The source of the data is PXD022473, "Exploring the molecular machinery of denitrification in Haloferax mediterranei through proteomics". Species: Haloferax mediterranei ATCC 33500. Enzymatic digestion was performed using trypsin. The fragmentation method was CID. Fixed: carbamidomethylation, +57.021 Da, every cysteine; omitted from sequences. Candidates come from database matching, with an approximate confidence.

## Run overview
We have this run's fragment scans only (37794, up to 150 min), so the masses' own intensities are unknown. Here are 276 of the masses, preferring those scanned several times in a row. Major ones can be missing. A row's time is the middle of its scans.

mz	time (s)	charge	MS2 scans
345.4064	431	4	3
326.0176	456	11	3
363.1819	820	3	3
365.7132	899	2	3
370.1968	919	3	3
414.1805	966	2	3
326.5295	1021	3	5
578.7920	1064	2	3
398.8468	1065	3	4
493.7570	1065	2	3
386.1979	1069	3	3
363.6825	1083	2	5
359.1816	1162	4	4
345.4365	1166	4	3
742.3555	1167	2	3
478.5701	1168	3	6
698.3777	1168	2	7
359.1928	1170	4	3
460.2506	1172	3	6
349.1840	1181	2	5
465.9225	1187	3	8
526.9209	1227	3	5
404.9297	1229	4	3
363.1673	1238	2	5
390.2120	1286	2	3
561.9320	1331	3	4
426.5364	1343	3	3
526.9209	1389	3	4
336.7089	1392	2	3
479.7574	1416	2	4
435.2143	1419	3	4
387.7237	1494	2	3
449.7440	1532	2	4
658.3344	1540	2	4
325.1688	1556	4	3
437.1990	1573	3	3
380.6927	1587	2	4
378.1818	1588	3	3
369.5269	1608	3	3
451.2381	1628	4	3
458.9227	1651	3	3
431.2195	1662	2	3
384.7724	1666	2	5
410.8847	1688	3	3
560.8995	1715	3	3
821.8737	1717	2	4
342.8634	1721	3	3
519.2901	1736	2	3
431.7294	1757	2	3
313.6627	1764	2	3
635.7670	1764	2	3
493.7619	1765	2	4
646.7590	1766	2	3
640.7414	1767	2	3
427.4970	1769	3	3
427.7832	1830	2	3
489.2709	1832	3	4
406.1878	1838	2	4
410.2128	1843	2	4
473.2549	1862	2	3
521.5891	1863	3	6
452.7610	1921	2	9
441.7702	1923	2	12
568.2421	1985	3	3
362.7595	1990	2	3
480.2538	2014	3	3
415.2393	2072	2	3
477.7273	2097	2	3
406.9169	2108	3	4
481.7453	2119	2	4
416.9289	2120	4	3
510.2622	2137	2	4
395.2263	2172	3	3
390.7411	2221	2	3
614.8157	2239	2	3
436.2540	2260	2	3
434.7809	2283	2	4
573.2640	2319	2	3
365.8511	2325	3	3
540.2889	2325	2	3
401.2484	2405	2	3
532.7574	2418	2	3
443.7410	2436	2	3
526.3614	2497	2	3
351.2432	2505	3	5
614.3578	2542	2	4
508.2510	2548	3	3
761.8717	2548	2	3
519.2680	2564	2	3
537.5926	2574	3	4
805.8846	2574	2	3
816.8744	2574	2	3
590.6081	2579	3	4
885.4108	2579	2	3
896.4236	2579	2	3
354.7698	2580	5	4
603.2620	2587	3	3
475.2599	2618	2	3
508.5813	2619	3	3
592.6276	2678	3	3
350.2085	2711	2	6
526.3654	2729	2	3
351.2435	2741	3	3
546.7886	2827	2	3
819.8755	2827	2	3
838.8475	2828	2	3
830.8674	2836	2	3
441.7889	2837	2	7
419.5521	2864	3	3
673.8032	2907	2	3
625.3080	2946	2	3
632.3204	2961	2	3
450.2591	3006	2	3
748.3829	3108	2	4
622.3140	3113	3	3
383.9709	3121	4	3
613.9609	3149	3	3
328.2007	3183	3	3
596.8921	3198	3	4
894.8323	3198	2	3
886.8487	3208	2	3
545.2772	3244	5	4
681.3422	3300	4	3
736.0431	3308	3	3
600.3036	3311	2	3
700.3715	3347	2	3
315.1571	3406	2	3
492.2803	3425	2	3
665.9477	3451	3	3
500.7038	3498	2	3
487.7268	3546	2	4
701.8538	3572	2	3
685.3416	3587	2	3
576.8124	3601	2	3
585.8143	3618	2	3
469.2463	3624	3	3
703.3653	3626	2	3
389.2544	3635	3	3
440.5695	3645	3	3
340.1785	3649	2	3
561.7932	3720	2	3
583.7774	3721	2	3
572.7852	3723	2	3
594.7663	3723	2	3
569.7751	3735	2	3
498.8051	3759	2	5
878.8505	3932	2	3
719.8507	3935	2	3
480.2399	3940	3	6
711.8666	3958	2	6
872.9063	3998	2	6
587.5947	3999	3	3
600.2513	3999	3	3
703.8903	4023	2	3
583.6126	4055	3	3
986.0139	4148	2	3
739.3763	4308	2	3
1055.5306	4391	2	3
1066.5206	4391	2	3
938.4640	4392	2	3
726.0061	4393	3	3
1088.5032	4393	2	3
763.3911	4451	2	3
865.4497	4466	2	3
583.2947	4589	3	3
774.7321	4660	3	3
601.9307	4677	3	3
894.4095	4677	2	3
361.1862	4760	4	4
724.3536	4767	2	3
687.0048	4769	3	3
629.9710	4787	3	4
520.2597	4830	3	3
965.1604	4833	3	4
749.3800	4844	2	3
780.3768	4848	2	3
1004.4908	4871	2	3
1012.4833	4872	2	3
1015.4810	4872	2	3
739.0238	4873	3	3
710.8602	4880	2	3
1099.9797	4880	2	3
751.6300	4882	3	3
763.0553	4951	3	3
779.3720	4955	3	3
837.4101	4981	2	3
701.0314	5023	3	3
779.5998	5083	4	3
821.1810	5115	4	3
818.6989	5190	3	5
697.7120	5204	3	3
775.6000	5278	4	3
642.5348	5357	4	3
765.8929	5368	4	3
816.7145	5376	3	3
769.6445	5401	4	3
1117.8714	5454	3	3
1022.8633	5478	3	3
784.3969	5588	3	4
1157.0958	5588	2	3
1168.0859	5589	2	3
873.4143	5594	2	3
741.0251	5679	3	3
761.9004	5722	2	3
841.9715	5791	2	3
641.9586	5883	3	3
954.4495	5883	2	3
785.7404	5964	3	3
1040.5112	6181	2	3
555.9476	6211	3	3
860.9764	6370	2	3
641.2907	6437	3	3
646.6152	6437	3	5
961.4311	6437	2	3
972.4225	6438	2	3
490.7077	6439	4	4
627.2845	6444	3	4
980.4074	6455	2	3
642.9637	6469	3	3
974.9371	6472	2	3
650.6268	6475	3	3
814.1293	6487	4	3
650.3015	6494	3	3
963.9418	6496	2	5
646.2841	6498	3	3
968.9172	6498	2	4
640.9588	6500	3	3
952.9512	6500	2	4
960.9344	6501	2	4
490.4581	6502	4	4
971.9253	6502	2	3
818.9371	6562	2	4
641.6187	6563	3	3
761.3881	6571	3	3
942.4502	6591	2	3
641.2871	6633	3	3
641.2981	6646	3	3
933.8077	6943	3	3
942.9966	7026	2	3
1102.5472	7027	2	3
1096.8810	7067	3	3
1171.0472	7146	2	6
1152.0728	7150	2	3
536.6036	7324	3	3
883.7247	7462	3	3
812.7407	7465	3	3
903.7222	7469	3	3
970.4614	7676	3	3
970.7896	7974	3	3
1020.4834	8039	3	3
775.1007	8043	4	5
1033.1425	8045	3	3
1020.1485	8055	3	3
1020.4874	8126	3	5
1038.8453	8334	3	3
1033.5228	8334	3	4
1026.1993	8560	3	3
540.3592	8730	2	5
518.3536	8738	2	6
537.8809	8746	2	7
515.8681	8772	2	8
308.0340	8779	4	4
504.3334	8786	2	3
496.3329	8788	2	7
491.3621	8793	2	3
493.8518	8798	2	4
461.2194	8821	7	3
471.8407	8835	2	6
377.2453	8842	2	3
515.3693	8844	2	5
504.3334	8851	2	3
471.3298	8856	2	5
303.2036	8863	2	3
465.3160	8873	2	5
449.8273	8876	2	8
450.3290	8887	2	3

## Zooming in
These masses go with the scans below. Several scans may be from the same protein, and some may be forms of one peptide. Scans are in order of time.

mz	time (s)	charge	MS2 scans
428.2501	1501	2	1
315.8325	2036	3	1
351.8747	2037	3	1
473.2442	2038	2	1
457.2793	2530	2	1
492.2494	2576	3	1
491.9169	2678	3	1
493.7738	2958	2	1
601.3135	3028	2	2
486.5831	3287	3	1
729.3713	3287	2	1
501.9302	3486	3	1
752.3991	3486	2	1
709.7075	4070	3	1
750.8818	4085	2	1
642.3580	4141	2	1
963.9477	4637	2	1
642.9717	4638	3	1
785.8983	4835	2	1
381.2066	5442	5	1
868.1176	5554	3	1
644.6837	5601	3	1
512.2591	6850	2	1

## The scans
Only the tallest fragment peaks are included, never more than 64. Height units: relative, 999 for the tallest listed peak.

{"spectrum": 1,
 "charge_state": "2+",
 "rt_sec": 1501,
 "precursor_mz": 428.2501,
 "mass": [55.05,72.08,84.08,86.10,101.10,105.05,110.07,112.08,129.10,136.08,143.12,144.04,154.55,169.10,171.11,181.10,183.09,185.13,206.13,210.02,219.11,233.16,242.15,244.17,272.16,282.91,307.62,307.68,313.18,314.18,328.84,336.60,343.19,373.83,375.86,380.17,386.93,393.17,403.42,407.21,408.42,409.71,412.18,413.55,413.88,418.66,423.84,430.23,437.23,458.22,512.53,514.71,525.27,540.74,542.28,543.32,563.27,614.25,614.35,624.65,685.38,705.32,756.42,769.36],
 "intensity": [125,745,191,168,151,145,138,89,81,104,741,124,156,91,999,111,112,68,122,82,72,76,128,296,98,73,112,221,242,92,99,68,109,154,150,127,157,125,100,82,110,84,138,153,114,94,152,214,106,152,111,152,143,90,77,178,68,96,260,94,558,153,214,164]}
Proposed sequence: VAAALGEPK - 99%
Source protein: DtxR family transcriptional regulator (troR, I3R2Q1)
Peak annotations: immonium V = 72.08; immonium K-NH3 = 84.08; immonium L/I = 86.10; y1-H2O = 129.10; a2 = 143.12; b2 = 171.11; internal AL = 185.13; b3 = 242.15; y2 = 244.17; y5++ = 272.16; y6++ = 307.68; b4 = 313.18; y7++ = 343.19; y4 = 430.23; y5 = 543.32; y6 = 614.35; y7 = 685.38; y8 = 756.42

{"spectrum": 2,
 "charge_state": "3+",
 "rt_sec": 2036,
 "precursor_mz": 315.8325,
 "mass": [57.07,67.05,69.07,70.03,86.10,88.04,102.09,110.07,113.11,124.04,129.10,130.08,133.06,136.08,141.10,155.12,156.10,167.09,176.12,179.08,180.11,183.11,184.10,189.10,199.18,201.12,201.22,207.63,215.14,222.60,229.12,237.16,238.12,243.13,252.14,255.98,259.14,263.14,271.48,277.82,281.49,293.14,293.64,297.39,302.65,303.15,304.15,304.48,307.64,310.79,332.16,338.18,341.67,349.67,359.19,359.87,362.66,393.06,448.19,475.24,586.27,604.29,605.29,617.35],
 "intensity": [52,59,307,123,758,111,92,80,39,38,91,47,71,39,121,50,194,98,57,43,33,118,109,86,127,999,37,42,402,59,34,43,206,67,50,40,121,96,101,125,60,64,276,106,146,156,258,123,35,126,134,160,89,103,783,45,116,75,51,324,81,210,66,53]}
Proposed sequence: DILEHYR - 95%
Source protein: 30S ribosomal protein S6--L-glutamate ligase (HFX_2828, I3R8E0)
Peak annotations: immonium L/I = 86.10; a1 = 88.04; immonium H = 110.07; immonium Y = 136.08; a2 = 201.12; b2 = 229.12; y3++ = 238.12; y4-H2O++ = 293.64; y4++ = 302.65; y2 = 338.18; y5++ = 359.19; y3 = 475.24; y4-H2O = 586.27; y4 = 604.29

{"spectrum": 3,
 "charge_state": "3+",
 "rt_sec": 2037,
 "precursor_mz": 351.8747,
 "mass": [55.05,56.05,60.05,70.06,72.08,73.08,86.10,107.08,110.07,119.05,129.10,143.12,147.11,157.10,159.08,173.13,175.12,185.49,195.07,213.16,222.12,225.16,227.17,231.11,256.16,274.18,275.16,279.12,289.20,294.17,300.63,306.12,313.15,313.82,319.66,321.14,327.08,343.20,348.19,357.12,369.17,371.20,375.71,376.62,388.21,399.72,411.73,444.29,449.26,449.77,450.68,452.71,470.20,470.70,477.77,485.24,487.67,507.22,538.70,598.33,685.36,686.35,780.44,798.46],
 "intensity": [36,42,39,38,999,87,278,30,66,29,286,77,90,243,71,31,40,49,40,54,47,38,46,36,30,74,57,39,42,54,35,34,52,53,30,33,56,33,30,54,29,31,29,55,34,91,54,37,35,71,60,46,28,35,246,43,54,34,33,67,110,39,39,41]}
Proposed sequence: VGVLSLHNSK - 99%
Source protein: 30S ribosomal protein S6--L-glutamate ligase (HFX_2828, I3R8E0)
Peak annotations: immonium V = 72.08; immonium L/I = 86.10; immonium H = 110.07; a2 = 129.10; y1 = 147.11; b2 = 157.10; internal VL = 213.16; b3 = 256.16; y3 = 348.19; y7++ = 399.72; y8++ = 449.26; y9++ = 477.77; y4 = 485.24; y5 = 598.33; y6 = 685.36; y7-H2O = 780.44; y7 = 798.46

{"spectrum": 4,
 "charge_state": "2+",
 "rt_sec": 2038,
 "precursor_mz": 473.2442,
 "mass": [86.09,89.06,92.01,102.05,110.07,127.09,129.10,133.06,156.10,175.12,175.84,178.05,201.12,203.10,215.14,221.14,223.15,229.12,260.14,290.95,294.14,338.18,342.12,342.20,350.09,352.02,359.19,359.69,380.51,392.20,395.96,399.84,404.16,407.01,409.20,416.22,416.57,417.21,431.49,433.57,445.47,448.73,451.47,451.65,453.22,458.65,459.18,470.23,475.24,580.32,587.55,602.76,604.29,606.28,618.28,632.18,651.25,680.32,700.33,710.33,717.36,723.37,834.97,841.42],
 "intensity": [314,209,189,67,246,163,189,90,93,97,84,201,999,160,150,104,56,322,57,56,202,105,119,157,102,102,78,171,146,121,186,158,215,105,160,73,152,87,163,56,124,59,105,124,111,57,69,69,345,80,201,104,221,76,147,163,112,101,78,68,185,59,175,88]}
The same neutral mass as scan 2, in a different charge state and at about the same time. The peaks in common include scan 2's b2, y2, y3, y4 and y5++.
Proposed sequence: DILEHYR - 95%
Source protein: 30S ribosomal protein S6--L-glutamate ligase (HFX_2828, I3R8E0)
Peak annotations: immonium L/I = 86.09; immonium H = 110.07; y1 = 175.12; a2 = 201.12; b2 = 229.12; y2 = 338.18; y5++ = 359.19; y3 = 475.24; y4 = 604.29; y5 = 717.36

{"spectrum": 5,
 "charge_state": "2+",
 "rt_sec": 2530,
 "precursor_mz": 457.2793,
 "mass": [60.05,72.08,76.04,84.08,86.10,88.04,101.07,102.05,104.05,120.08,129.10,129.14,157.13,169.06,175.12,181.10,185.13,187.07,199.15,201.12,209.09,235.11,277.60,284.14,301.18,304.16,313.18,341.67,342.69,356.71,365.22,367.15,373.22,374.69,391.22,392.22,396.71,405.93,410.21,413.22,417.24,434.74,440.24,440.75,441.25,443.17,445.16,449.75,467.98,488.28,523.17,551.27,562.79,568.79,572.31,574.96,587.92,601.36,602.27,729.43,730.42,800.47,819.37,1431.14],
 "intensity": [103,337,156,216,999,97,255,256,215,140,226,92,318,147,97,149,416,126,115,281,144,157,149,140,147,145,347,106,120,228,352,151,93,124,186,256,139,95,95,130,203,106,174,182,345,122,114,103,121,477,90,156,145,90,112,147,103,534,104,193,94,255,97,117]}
Proposed sequence: IAQLAIER - 99%
Source protein: 30S ribosomal protein S6--L-glutamate ligase (HFX_2828, I3R8E0)
Peak annotations: immonium L/I = 86.10; immonium Q = 101.07; immonium E = 102.05; a2 = 157.13; y1 = 175.12; b2 = 185.13; y5++ = 301.18; y2 = 304.16; b3 = 313.18; y6++ = 365.22; y7-NH3++ = 392.22; y3 = 417.24; y4 = 488.28; y5 = 601.36; y6 = 729.43; y7 = 800.47

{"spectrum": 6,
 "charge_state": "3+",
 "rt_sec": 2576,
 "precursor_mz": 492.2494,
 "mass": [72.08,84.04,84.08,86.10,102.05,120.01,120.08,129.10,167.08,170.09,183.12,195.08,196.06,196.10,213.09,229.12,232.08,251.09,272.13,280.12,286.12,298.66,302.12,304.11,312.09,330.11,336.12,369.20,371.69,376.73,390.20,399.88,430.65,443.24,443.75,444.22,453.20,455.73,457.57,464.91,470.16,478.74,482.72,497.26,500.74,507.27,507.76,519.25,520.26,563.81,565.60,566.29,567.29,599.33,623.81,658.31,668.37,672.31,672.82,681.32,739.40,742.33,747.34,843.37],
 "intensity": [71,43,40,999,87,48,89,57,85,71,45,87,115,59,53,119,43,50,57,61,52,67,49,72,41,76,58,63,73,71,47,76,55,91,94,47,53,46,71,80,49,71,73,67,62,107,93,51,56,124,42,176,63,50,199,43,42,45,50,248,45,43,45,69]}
Proposed sequence: EM[+15.9949]ALQFAAVQHGR isolated at M+1 - 60%
Source protein: PacF protein (pacF, I3RB88), if the peptide is right
Peak annotations: immonium V = 72.08; immonium E-H2O = 84.04; immonium L/I = 86.10; a1 = 102.05; immonium F = 120.08; b2-CH4SO = 213.09; b3-H2O = 330.11; y3 = 369.20; y8++ = 443.24; y4 = 497.26; y9++ = 507.27; y10++ = 563.81; y11++ = 599.33

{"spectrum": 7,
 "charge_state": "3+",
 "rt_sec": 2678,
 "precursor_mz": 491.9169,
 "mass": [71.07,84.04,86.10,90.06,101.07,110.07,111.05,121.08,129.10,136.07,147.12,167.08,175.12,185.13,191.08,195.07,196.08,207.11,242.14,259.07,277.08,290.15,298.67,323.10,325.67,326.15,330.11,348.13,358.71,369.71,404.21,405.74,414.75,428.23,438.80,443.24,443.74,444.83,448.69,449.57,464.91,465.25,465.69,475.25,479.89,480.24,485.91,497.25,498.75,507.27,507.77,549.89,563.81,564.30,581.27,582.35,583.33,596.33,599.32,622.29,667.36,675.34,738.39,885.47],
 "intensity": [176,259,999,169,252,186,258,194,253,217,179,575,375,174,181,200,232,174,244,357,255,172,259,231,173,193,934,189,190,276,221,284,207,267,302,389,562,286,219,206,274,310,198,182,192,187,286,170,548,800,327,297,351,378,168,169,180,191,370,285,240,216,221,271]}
Proposed sequence: EM[+15.9949]ALQFAAVQHGR - 99%
Source protein: PacF protein (pacF, I3RB88)
Peak annotations: immonium E-H2O = 84.04; immonium L/I = 86.10; immonium H = 110.07; y1 = 175.12; b2-H2O = 259.07; y5-NH3++ = 290.15; y5++ = 298.67; y6-NH3++ = 325.67; b3-H2O = 330.11; b3 = 348.13; y7++ = 369.71; y8++ = 443.24; y4-NH3 = 480.24; parent-H2O+++ = 485.91; y4 = 497.25; y9-NH3++ = 498.75; y9++ = 507.27; y10++ = 563.81; y5 = 596.33; y11++ = 599.32; y6 = 667.36; y7 = 738.39; y8 = 885.47

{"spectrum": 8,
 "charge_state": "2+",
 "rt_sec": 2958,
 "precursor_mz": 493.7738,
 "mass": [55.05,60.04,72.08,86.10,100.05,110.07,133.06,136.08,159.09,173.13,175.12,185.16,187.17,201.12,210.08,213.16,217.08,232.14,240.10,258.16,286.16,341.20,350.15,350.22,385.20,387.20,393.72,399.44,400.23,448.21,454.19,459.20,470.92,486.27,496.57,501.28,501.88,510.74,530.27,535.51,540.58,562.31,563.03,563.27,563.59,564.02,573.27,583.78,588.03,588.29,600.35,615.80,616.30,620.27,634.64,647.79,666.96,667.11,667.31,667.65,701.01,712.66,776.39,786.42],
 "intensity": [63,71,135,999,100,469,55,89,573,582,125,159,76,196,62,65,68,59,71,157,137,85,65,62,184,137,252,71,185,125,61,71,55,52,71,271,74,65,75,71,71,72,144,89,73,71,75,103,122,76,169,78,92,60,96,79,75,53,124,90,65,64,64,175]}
Proposed sequence: SLWVTPQR - 95%
Source protein: PacF protein (pacF, I3RB88)
Peak annotations: immonium V = 72.08; immonium L/I = 86.10; immonium W = 159.09; a2 = 173.13; y1 = 175.12; b2 = 201.12; y6-NH3++ = 385.20; b3 = 387.20; y6++ = 393.72; y3 = 400.23; b4 = 486.27; y4 = 501.28; y5 = 600.35; y6 = 786.42

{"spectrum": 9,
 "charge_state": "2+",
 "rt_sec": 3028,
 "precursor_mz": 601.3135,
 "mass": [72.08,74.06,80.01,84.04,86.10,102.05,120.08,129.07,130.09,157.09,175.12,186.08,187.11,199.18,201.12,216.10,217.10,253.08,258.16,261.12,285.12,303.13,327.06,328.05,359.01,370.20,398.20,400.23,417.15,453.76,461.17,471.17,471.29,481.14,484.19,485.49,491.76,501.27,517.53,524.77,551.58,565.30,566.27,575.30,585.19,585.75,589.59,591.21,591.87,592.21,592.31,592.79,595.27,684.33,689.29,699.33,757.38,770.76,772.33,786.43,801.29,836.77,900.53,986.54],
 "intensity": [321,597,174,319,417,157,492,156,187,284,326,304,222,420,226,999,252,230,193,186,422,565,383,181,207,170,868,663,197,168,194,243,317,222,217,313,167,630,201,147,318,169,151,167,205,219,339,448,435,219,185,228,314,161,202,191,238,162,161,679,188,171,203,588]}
Relative to scan 8, the neutral mass is about 215.08 Da heavier. Shared peaks include scan 8's y1, y3, y4 and y6.
Proposed sequence: TNSLWVTPQR - 90%
Source protein: PacF protein (pacF, I3RB88)
Peak annotations: immonium V = 72.08; immonium Q-NH3 = 84.04; immonium L/I = 86.10; y1 = 175.12; b2 = 216.10; b3-H2O = 285.12; b3 = 303.13; b4-H2O = 398.20; y3 = 400.23; y4 = 501.27; parent-H2O++ = 592.31; b6-NH3 = 684.33; y6 = 786.43; y8 = 986.54

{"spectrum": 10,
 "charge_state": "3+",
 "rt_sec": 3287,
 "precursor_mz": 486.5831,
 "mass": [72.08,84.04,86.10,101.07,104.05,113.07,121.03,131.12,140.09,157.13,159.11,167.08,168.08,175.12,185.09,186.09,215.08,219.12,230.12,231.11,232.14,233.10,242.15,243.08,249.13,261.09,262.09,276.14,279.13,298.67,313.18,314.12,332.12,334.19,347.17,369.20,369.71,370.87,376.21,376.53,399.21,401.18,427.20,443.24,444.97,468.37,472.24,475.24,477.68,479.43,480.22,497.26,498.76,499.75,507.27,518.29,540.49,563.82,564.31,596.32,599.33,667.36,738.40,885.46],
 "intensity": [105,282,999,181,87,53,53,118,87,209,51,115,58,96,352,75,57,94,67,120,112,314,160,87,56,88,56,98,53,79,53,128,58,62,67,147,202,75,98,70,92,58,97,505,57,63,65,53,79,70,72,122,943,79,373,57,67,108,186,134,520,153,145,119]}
Against scan 7, the neutral mass is about 16.00 Da lighter. The peaks in common include that scan's y6, y7, y7++, y8, y8++, y9++, y10++ and y11++.
Proposed sequence: EMALQFAAVQHGR - 99%
Source protein: PacF protein (pacF, I3RB88)
Peak annotations: immonium V = 72.08; immonium E-H2O = 84.04; immonium L/I = 86.10; immonium Q = 101.07; immonium M = 104.05; y1 = 175.12; y2 = 232.14; a2 = 233.10; internal LQ = 242.15; b2-H2O = 243.08; y4++ = 249.13; b2 = 261.09; y5++ = 298.67; b3-H2O = 314.12; y6++ = 334.19; y3 = 369.20; y7++ = 369.71; y10+++ = 376.21; b4-H2O = 427.20; y8++ = 443.24; y4 = 497.26; y9-NH3++ = 498.76; y9++ = 507.27; y10++ = 563.82; y5 = 596.32; y11++ = 599.33; y6 = 667.36; y7 = 738.40; y8 = 885.46

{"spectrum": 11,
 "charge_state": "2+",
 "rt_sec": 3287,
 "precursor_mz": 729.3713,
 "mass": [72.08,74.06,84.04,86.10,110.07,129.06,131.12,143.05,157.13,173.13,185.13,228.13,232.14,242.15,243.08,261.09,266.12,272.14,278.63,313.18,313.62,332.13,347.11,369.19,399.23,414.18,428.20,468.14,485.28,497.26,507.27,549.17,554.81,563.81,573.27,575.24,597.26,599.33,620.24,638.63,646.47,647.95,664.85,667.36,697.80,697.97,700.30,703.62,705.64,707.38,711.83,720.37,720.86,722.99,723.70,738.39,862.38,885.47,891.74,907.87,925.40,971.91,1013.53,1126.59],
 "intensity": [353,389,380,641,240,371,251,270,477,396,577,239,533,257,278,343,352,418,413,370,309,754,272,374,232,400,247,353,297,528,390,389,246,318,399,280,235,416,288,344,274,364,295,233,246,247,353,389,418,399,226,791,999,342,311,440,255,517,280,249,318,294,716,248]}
Same neutral mass as scan 10, in a different charge state and at about the same time. Recurring here: scan 10's y3, y4, y6, y7, y8, y9++, y10++ and y11++.
Proposed sequence: EMALQFAAVQHGR - 99%
Source protein: PacF protein (pacF, I3RB88)
Peak annotations: immonium V = 72.08; immonium E-H2O = 84.04; immonium L/I = 86.10; immonium H = 110.07; internal AL-CO = 157.13; internal AL = 185.13; internal VQ = 228.13; y2 = 232.14; internal LQ = 242.15; b2-H2O = 243.08; b2 = 261.09; internal ALQ = 313.18; b3 = 332.13; y3 = 369.19; y4 = 497.26; y9++ = 507.27; y10++ = 563.81; b5 = 573.27; y11++ = 599.33; y12++ = 664.85; y6 = 667.36; parent-H2O++ = 720.37; parent-NH3++ = 720.86; y7 = 738.39; y8 = 885.47; y9 = 1013.53

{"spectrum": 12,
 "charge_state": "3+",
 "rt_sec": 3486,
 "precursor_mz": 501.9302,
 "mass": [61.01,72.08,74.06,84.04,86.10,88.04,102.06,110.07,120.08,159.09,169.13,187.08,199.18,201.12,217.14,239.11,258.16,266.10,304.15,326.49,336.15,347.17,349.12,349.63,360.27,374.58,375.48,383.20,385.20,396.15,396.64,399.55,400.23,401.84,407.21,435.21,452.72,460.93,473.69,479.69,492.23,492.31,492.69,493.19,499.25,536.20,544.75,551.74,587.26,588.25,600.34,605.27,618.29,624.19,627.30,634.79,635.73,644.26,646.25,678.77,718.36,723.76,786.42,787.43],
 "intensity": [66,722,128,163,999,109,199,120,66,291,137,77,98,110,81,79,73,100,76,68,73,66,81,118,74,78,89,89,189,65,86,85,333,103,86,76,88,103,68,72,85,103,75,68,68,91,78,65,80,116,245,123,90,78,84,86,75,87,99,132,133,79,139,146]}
Proposed sequence: [+43.0058]-MKTNSLWVTPQR - 30% or MK[+43.0058]TNSLWVTPQR - 5%
The peaks do not settle the modification site.
Source protein: PacF protein (pacF, I3RB88), if the peptide is right
Peak annotations (top candidate): immonium V = 72.08; immonium Q-NH3 = 84.04; immonium L/I = 86.10; immonium W = 159.09; y3-NH3 = 383.20; y6-NH3++ = 385.20; y3 = 400.23; b7++ = 452.72; b5-H2O = 587.26; b5-NH3 = 588.25; y5 = 600.34; b5 = 605.27; b6 = 718.36; y6 = 786.42

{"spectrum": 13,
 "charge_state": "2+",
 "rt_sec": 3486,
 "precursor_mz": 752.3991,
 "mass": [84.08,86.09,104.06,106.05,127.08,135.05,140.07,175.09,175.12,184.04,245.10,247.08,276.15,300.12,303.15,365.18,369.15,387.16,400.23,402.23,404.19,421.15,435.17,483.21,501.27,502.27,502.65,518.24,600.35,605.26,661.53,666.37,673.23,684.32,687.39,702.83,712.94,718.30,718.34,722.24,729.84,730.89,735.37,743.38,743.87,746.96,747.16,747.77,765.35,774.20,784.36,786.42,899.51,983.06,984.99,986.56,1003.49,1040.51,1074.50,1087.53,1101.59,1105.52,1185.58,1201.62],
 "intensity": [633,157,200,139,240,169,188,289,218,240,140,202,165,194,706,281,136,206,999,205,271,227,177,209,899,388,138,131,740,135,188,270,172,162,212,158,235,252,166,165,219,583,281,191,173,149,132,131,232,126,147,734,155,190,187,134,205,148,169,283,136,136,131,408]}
Relative to scan 9, this peptide measures about 302.17 Da heavier. Recurring here: that scan's y1, y3, y4, y6 and y8.
Proposed sequence: MK[+43.0058]TNSLWVTPQR - 80% or [+43.0058]-MKTNSLWVTPQR - 5%
The peaks do not settle the modification site.
Source protein: PacF protein (pacF, I3RB88)
Peak annotations (top candidate): immonium L/I = 86.09; immonium M = 104.06; y1 = 175.12; b2 = 303.15; b3-NH3 = 387.16; y3 = 400.23; b3 = 404.19; y4 = 501.27; b4 = 518.24; y5 = 600.35; b5 = 605.26; b6 = 718.34; parent-H2O++ = 743.38; parent-NH3++ = 743.87; y6 = 786.42; y7 = 899.51; y8 = 986.56; b8 = 1003.49; b9-NH3 = 1087.53; b10 = 1201.62

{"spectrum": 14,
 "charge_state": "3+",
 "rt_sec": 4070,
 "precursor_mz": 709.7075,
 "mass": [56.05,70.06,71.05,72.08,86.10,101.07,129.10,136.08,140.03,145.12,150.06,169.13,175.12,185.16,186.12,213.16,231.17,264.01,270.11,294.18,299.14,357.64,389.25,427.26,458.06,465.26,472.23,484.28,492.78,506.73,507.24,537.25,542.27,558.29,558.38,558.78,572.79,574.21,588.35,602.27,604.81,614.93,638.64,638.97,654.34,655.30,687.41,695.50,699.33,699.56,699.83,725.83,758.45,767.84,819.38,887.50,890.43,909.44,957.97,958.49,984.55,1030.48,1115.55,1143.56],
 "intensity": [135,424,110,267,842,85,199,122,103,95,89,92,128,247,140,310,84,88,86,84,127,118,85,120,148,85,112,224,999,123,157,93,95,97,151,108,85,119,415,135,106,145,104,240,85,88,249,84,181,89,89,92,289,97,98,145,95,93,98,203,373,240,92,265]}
Proposed sequence: VLDSDREQSLPEAVAQTIR - 99%
Source protein: DtxR family transcriptional regulator (troR, I3R2Q1)
Peak annotations: immonium P = 70.06; immonium V = 72.08; immonium L/I = 86.10; y1 = 175.12; a2 = 185.16; y3-H2O++ = 186.12; b2 = 213.16; y3 = 389.25; b8++ = 472.23; y9++ = 492.78; b9-H2O++ = 506.73; b9-NH3++ = 507.24; y5 = 588.35; y6 = 687.41; y7 = 758.45; y8 = 887.50; y17++ = 957.97; y9 = 984.55; b9 = 1030.48; b10 = 1143.56

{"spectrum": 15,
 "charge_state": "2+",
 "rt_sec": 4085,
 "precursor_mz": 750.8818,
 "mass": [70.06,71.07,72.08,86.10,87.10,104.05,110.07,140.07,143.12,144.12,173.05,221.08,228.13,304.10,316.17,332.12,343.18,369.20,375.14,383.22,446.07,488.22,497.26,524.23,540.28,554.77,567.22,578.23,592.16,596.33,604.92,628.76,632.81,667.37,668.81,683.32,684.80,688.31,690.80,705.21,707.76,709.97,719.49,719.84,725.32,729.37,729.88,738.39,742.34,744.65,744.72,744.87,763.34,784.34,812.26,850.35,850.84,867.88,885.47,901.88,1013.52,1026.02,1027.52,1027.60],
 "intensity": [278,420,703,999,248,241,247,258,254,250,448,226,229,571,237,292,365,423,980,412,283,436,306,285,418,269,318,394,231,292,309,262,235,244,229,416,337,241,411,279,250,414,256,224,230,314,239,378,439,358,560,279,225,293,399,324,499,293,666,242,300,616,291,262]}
Against scan 11, the neutral mass is about 43.02 Da heavier. The peaks in common include scan 11's y4, y6, y7, y8 and y9.
Proposed sequence: [+43.0058]-EMALQFAAVQHGR - 90%
Source protein: PacF protein (pacF, I3RB88)
Peak annotations: immonium V = 72.08; immonium L/I = 86.10; immonium M = 104.05; immonium H = 110.07; b1 = 173.05; b2 = 304.10; internal MAL = 316.17; y3 = 369.20; b3 = 375.14; b4 = 488.22; y4 = 497.26; y5 = 596.33; y6 = 667.37; y7 = 738.39; b6 = 763.34; y8 = 885.47; y9 = 1013.52

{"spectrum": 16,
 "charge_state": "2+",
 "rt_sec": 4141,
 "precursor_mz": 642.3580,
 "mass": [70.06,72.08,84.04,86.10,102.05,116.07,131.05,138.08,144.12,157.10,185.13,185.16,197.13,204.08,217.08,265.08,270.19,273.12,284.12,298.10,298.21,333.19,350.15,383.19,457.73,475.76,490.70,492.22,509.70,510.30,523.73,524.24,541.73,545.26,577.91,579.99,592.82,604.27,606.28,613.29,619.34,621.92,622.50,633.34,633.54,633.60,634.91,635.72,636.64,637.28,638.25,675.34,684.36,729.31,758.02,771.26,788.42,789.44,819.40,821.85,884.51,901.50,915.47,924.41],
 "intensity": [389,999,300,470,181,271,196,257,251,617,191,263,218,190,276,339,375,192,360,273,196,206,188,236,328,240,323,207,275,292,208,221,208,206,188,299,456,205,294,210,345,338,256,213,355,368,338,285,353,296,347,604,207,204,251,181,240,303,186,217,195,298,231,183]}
Proposed sequence: VPDALLALSNDR - 90%
Source protein: 30S ribosomal protein S6--L-glutamate ligase (HFX_2828, I3R8E0)
Peak annotations: immonium P = 70.06; immonium V = 72.08; immonium L/I = 86.10; b2 = 197.13; y2-NH3 = 273.12; internal PDA = 284.12; b4 = 383.19; y11++ = 592.82; parent-H2O++ = 633.34; y6 = 675.34; y7 = 788.42; y8 = 901.50

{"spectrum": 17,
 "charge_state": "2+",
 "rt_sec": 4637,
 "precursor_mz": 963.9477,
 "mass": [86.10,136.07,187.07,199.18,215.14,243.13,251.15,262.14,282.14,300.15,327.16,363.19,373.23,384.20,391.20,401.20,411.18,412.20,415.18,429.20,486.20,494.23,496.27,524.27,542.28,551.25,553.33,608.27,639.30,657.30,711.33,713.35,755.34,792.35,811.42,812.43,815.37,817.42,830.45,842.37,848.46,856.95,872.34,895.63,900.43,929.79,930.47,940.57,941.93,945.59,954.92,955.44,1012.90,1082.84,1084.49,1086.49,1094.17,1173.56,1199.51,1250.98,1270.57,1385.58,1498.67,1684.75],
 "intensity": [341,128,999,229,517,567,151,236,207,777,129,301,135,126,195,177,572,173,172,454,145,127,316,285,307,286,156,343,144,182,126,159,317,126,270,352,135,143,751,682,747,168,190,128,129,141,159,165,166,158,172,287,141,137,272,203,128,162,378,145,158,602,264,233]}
Proposed sequence: EIGEIDADEISFGGMTDK - 90%
Source protein: PacF protein (pacF, I3RB88)
Peak annotations: immonium L/I = 86.10; a2 = 215.14; b2 = 243.13; y2 = 262.14; b3-H2O = 282.14; b3 = 300.15; y3 = 363.19; a4 = 401.20; b4-H2O = 411.18; internal GEID = 415.18; b4 = 429.20; y4 = 494.23; b5-H2O = 524.27; b5 = 542.28; y5 = 551.25; y6 = 608.27; b6-H2O = 639.30; b6 = 657.30; y7 = 755.34; y8 = 842.37; parent-H2O++ = 954.92; y9 = 955.44; y10 = 1084.49; y11 = 1199.51; y12 = 1270.57; y13 = 1385.58; y14 = 1498.67; y16 = 1684.75

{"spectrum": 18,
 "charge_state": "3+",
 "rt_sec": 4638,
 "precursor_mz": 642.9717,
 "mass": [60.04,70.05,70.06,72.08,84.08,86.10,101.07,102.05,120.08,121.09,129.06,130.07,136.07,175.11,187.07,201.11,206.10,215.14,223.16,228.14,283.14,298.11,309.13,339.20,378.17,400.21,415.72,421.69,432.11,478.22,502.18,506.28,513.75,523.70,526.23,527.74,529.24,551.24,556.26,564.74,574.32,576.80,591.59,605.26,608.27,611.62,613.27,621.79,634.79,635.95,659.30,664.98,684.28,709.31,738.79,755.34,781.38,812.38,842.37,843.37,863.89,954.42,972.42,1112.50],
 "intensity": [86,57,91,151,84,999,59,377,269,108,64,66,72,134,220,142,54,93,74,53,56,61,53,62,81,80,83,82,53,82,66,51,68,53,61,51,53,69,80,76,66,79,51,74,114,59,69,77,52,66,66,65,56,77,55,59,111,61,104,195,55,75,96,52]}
Same neutral mass as scan 17, at another charge and at about the same time. The peaks in common include that scan's y5, y6, y7 and y8.
Proposed sequence: EIGEIDADEISFGGMTDK - 90%
Source protein: PacF protein (pacF, I3RB88)
Peak annotations: immonium S = 60.04; immonium K-NH3 = 84.08; immonium L/I = 86.10; a1 = 102.05; immonium F = 120.08; internal GE = 187.07; a2 = 215.14; y7++ = 378.17; y8++ = 421.69; y5 = 551.24; y6 = 608.27; y13-H2O++ = 684.28; y7 = 755.34; y8 = 842.37; b8 = 843.37; b9-H2O = 954.42; b9 = 972.42

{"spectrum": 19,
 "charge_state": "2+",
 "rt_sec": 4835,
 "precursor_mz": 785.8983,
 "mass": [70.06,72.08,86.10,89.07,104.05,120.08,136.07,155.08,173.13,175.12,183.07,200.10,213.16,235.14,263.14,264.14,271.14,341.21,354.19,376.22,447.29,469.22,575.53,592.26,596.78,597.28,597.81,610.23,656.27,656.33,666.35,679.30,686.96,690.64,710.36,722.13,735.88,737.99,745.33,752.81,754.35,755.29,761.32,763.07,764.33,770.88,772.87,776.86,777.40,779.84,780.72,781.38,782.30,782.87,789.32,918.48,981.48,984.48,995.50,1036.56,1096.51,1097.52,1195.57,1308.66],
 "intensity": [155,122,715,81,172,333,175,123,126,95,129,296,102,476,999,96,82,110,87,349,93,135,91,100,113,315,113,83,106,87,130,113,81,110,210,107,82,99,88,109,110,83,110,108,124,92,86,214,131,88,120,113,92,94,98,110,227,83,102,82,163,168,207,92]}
Proposed sequence: VYIVDGDVIGAMYR - 99%
Source protein: 30S ribosomal protein S6--L-glutamate ligase (HFX_2828, I3R8E0)
Peak annotations: immonium V = 72.08; immonium L/I = 86.10; immonium Y = 136.07; y1 = 175.12; internal IV = 213.16; a2 = 235.14; b2 = 263.14; b3 = 376.22; y3 = 469.22; y5 = 597.28; y6 = 710.36; parent-NH3++ = 777.40; y9 = 981.48; y10 = 1096.51; y10 M+1 = 1097.52; y11 = 1195.57; y12 = 1308.66

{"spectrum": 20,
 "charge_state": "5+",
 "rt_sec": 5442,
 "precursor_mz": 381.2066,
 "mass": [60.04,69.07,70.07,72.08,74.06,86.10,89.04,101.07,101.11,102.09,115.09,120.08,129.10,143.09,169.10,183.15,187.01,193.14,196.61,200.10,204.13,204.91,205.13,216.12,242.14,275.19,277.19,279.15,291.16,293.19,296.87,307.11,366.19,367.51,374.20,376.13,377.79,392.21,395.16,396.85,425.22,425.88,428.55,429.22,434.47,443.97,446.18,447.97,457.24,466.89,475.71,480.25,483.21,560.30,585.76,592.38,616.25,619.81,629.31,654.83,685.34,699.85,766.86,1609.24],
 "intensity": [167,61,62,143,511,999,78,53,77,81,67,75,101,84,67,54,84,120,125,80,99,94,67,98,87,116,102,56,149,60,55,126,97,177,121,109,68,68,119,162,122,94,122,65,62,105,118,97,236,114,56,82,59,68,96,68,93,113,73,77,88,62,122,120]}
Proposed sequence: unassigned

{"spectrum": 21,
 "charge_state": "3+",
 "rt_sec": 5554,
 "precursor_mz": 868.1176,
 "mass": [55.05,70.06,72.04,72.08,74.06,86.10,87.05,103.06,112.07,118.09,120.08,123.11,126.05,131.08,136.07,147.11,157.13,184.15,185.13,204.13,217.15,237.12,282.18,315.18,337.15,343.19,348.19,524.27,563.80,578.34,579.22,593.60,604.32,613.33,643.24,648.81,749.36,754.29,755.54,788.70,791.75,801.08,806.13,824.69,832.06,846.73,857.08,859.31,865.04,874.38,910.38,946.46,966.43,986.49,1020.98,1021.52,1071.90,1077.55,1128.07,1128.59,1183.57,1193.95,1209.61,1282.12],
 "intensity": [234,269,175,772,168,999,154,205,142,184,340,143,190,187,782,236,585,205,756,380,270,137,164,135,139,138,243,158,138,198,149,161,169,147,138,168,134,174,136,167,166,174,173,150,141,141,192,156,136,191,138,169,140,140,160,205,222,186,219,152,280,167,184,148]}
Proposed sequence: AIYTLQLEHGPPVSTSDIAEYLGK - 90%
Source protein: DtxR family transcriptional regulator (troR, I3R2Q1)
Peak annotations: immonium P = 70.06; immonium V = 72.08; y1++ = 74.06; immonium L/I = 86.10; immonium Y = 136.07; y1 = 147.11; a2 = 157.13; b2 = 185.13; y2 = 204.13; internal TLQ = 343.19; b3 = 348.19; b10++ = 563.80; y20++ = 1077.55; y21++ = 1128.07; y11 = 1183.57; y22++ = 1209.61

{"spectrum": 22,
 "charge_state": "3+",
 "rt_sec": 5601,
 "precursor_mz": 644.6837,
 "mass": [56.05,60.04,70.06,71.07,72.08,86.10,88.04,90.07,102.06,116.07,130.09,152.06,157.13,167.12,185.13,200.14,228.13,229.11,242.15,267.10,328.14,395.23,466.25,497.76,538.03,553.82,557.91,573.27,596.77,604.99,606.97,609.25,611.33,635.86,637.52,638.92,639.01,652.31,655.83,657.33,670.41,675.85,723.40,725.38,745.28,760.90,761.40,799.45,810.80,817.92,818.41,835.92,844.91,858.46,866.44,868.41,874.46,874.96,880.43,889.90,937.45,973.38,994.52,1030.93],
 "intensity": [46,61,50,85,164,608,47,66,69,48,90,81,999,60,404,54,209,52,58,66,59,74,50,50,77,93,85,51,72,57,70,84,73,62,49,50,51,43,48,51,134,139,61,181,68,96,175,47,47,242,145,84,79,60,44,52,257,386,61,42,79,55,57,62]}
Proposed sequence: AILNAVEDLGHEPVWLR - 99%
Source protein: 30S ribosomal protein S6--L-glutamate ligase (HFX_2828, I3R8E0)
Peak annotations: immonium P = 70.06; immonium V = 72.08; immonium L/I = 86.10; immonium D = 88.04; immonium E = 102.06; a2 = 157.13; b2-H2O = 167.12; b2 = 185.13; b4-NH3 = 395.23; y10++ = 611.33; parent-NH3+++ = 639.01; y5 = 670.41; y11++ = 675.85; y12++ = 725.38; y13++ = 760.90; y13++ M+1 = 761.40; y6 = 799.45; y14++ = 817.92; y15++ = 874.46; y15++ M+1 = 874.96

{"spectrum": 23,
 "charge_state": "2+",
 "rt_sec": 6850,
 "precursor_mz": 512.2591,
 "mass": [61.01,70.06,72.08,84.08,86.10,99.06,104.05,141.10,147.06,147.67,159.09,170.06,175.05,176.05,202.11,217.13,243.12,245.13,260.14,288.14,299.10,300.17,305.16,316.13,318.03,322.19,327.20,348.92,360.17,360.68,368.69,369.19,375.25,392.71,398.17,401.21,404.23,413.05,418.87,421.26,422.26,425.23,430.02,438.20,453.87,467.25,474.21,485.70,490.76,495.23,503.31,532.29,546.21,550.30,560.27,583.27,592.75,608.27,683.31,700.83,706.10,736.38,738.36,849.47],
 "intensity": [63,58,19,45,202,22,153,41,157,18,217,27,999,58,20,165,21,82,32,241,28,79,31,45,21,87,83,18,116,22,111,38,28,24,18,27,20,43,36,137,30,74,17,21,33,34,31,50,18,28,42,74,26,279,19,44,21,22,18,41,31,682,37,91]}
Proposed sequence: [+43.0058]-MIWEVFR - 90%
Source protein: PacF protein (pacF, I3RB88)
Peak annotations: immonium V = 72.08; immonium L/I = 86.10; immonium M = 104.05; a1 = 147.06; immonium W = 159.09; b1 = 175.05; b2 = 288.14; y2-NH3 = 305.16; internal WE = 316.13; y2 = 322.19; y5-NH3++ = 360.17; y5++ = 368.69; y3-NH3 = 404.23; y3 = 421.26; y6++ = 425.23; b3 = 474.21; y4-H2O = 532.29; y4 = 550.30; y5 = 736.38; y6 = 849.47

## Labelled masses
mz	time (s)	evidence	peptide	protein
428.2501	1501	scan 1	VAAALGEPK	troR
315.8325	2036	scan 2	DILEHYR	30S ribosomal protein S6--L-glutamate ligase (I3R8E0)
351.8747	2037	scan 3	VGVLSLHNSK	30S ribosomal protein S6--L-glutamate ligase (I3R8E0)
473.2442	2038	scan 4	DILEHYR	30S ribosomal protein S6--L-glutamate ligase (I3R8E0)
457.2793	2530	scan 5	IAQLAIER	30S ribosomal protein S6--L-glutamate ligase (I3R8E0)
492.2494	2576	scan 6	EM[+15.9949]ALQFAAVQHGR isolated at M+1 (uncertain)	pacF, if the peptide is right
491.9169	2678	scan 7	EM[+15.9949]ALQFAAVQHGR	pacF
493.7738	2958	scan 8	SLWVTPQR	pacF
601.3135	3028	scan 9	TNSLWVTPQR	pacF
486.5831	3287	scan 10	EMALQFAAVQHGR	pacF
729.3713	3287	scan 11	EMALQFAAVQHGR	pacF
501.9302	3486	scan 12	[+43.0058]-MKTNSLWVTPQR (only a guess)	pacF, if the peptide is right
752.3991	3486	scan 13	MK[+43.0058]TNSLWVTPQR (site uncertain)	pacF
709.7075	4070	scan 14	VLDSDREQSLPEAVAQTIR	troR
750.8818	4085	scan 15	[+43.0058]-EMALQFAAVQHGR	pacF
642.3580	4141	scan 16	VPDALLALSNDR	30S ribosomal protein S6--L-glutamate ligase (I3R8E0)
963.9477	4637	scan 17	EIGEIDADEISFGGMTDK	pacF
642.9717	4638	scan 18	EIGEIDADEISFGGMTDK	pacF
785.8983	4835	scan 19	VYIVDGDVIGAMYR	30S ribosomal protein S6--L-glutamate ligase (I3R8E0)
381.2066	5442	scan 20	unlabelled	-
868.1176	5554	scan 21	AIYTLQLEHGPPVSTSDIAEYLGK	troR
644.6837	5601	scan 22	AILNAVEDLGHEPVWLR	30S ribosomal protein S6--L-glutamate ligase (I3R8E0)
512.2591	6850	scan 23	[+43.0058]-MIWEVFR	pacF

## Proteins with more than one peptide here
- Scans 1, 14 and 21: 3 peptides of DtxR family transcriptional regulator (troR, I3R2Q1). These scans cover residues 12-35, 115-123 and 198-216 of its 232 residues.
- Scans 2, 3, 4, 5, 16, 19 and 22: 6 peptides of 30S ribosomal protein S6--L-glutamate ligase (HFX_2828, I3R8E0). These scans cover residues 10-19, 23-39, 116-127, 188-201, 282-289 and 423-429 of its 452 residues.
- Scans 7, 8, 9, 10, 11, 13, 15, 17, 18 and 23: 6 peptides of PacF protein (pacF, I3RB88). These scans cover residues 1-7, 27-39 and 41-70 of its 106 residues. Scans 6 and 12 may belong here too.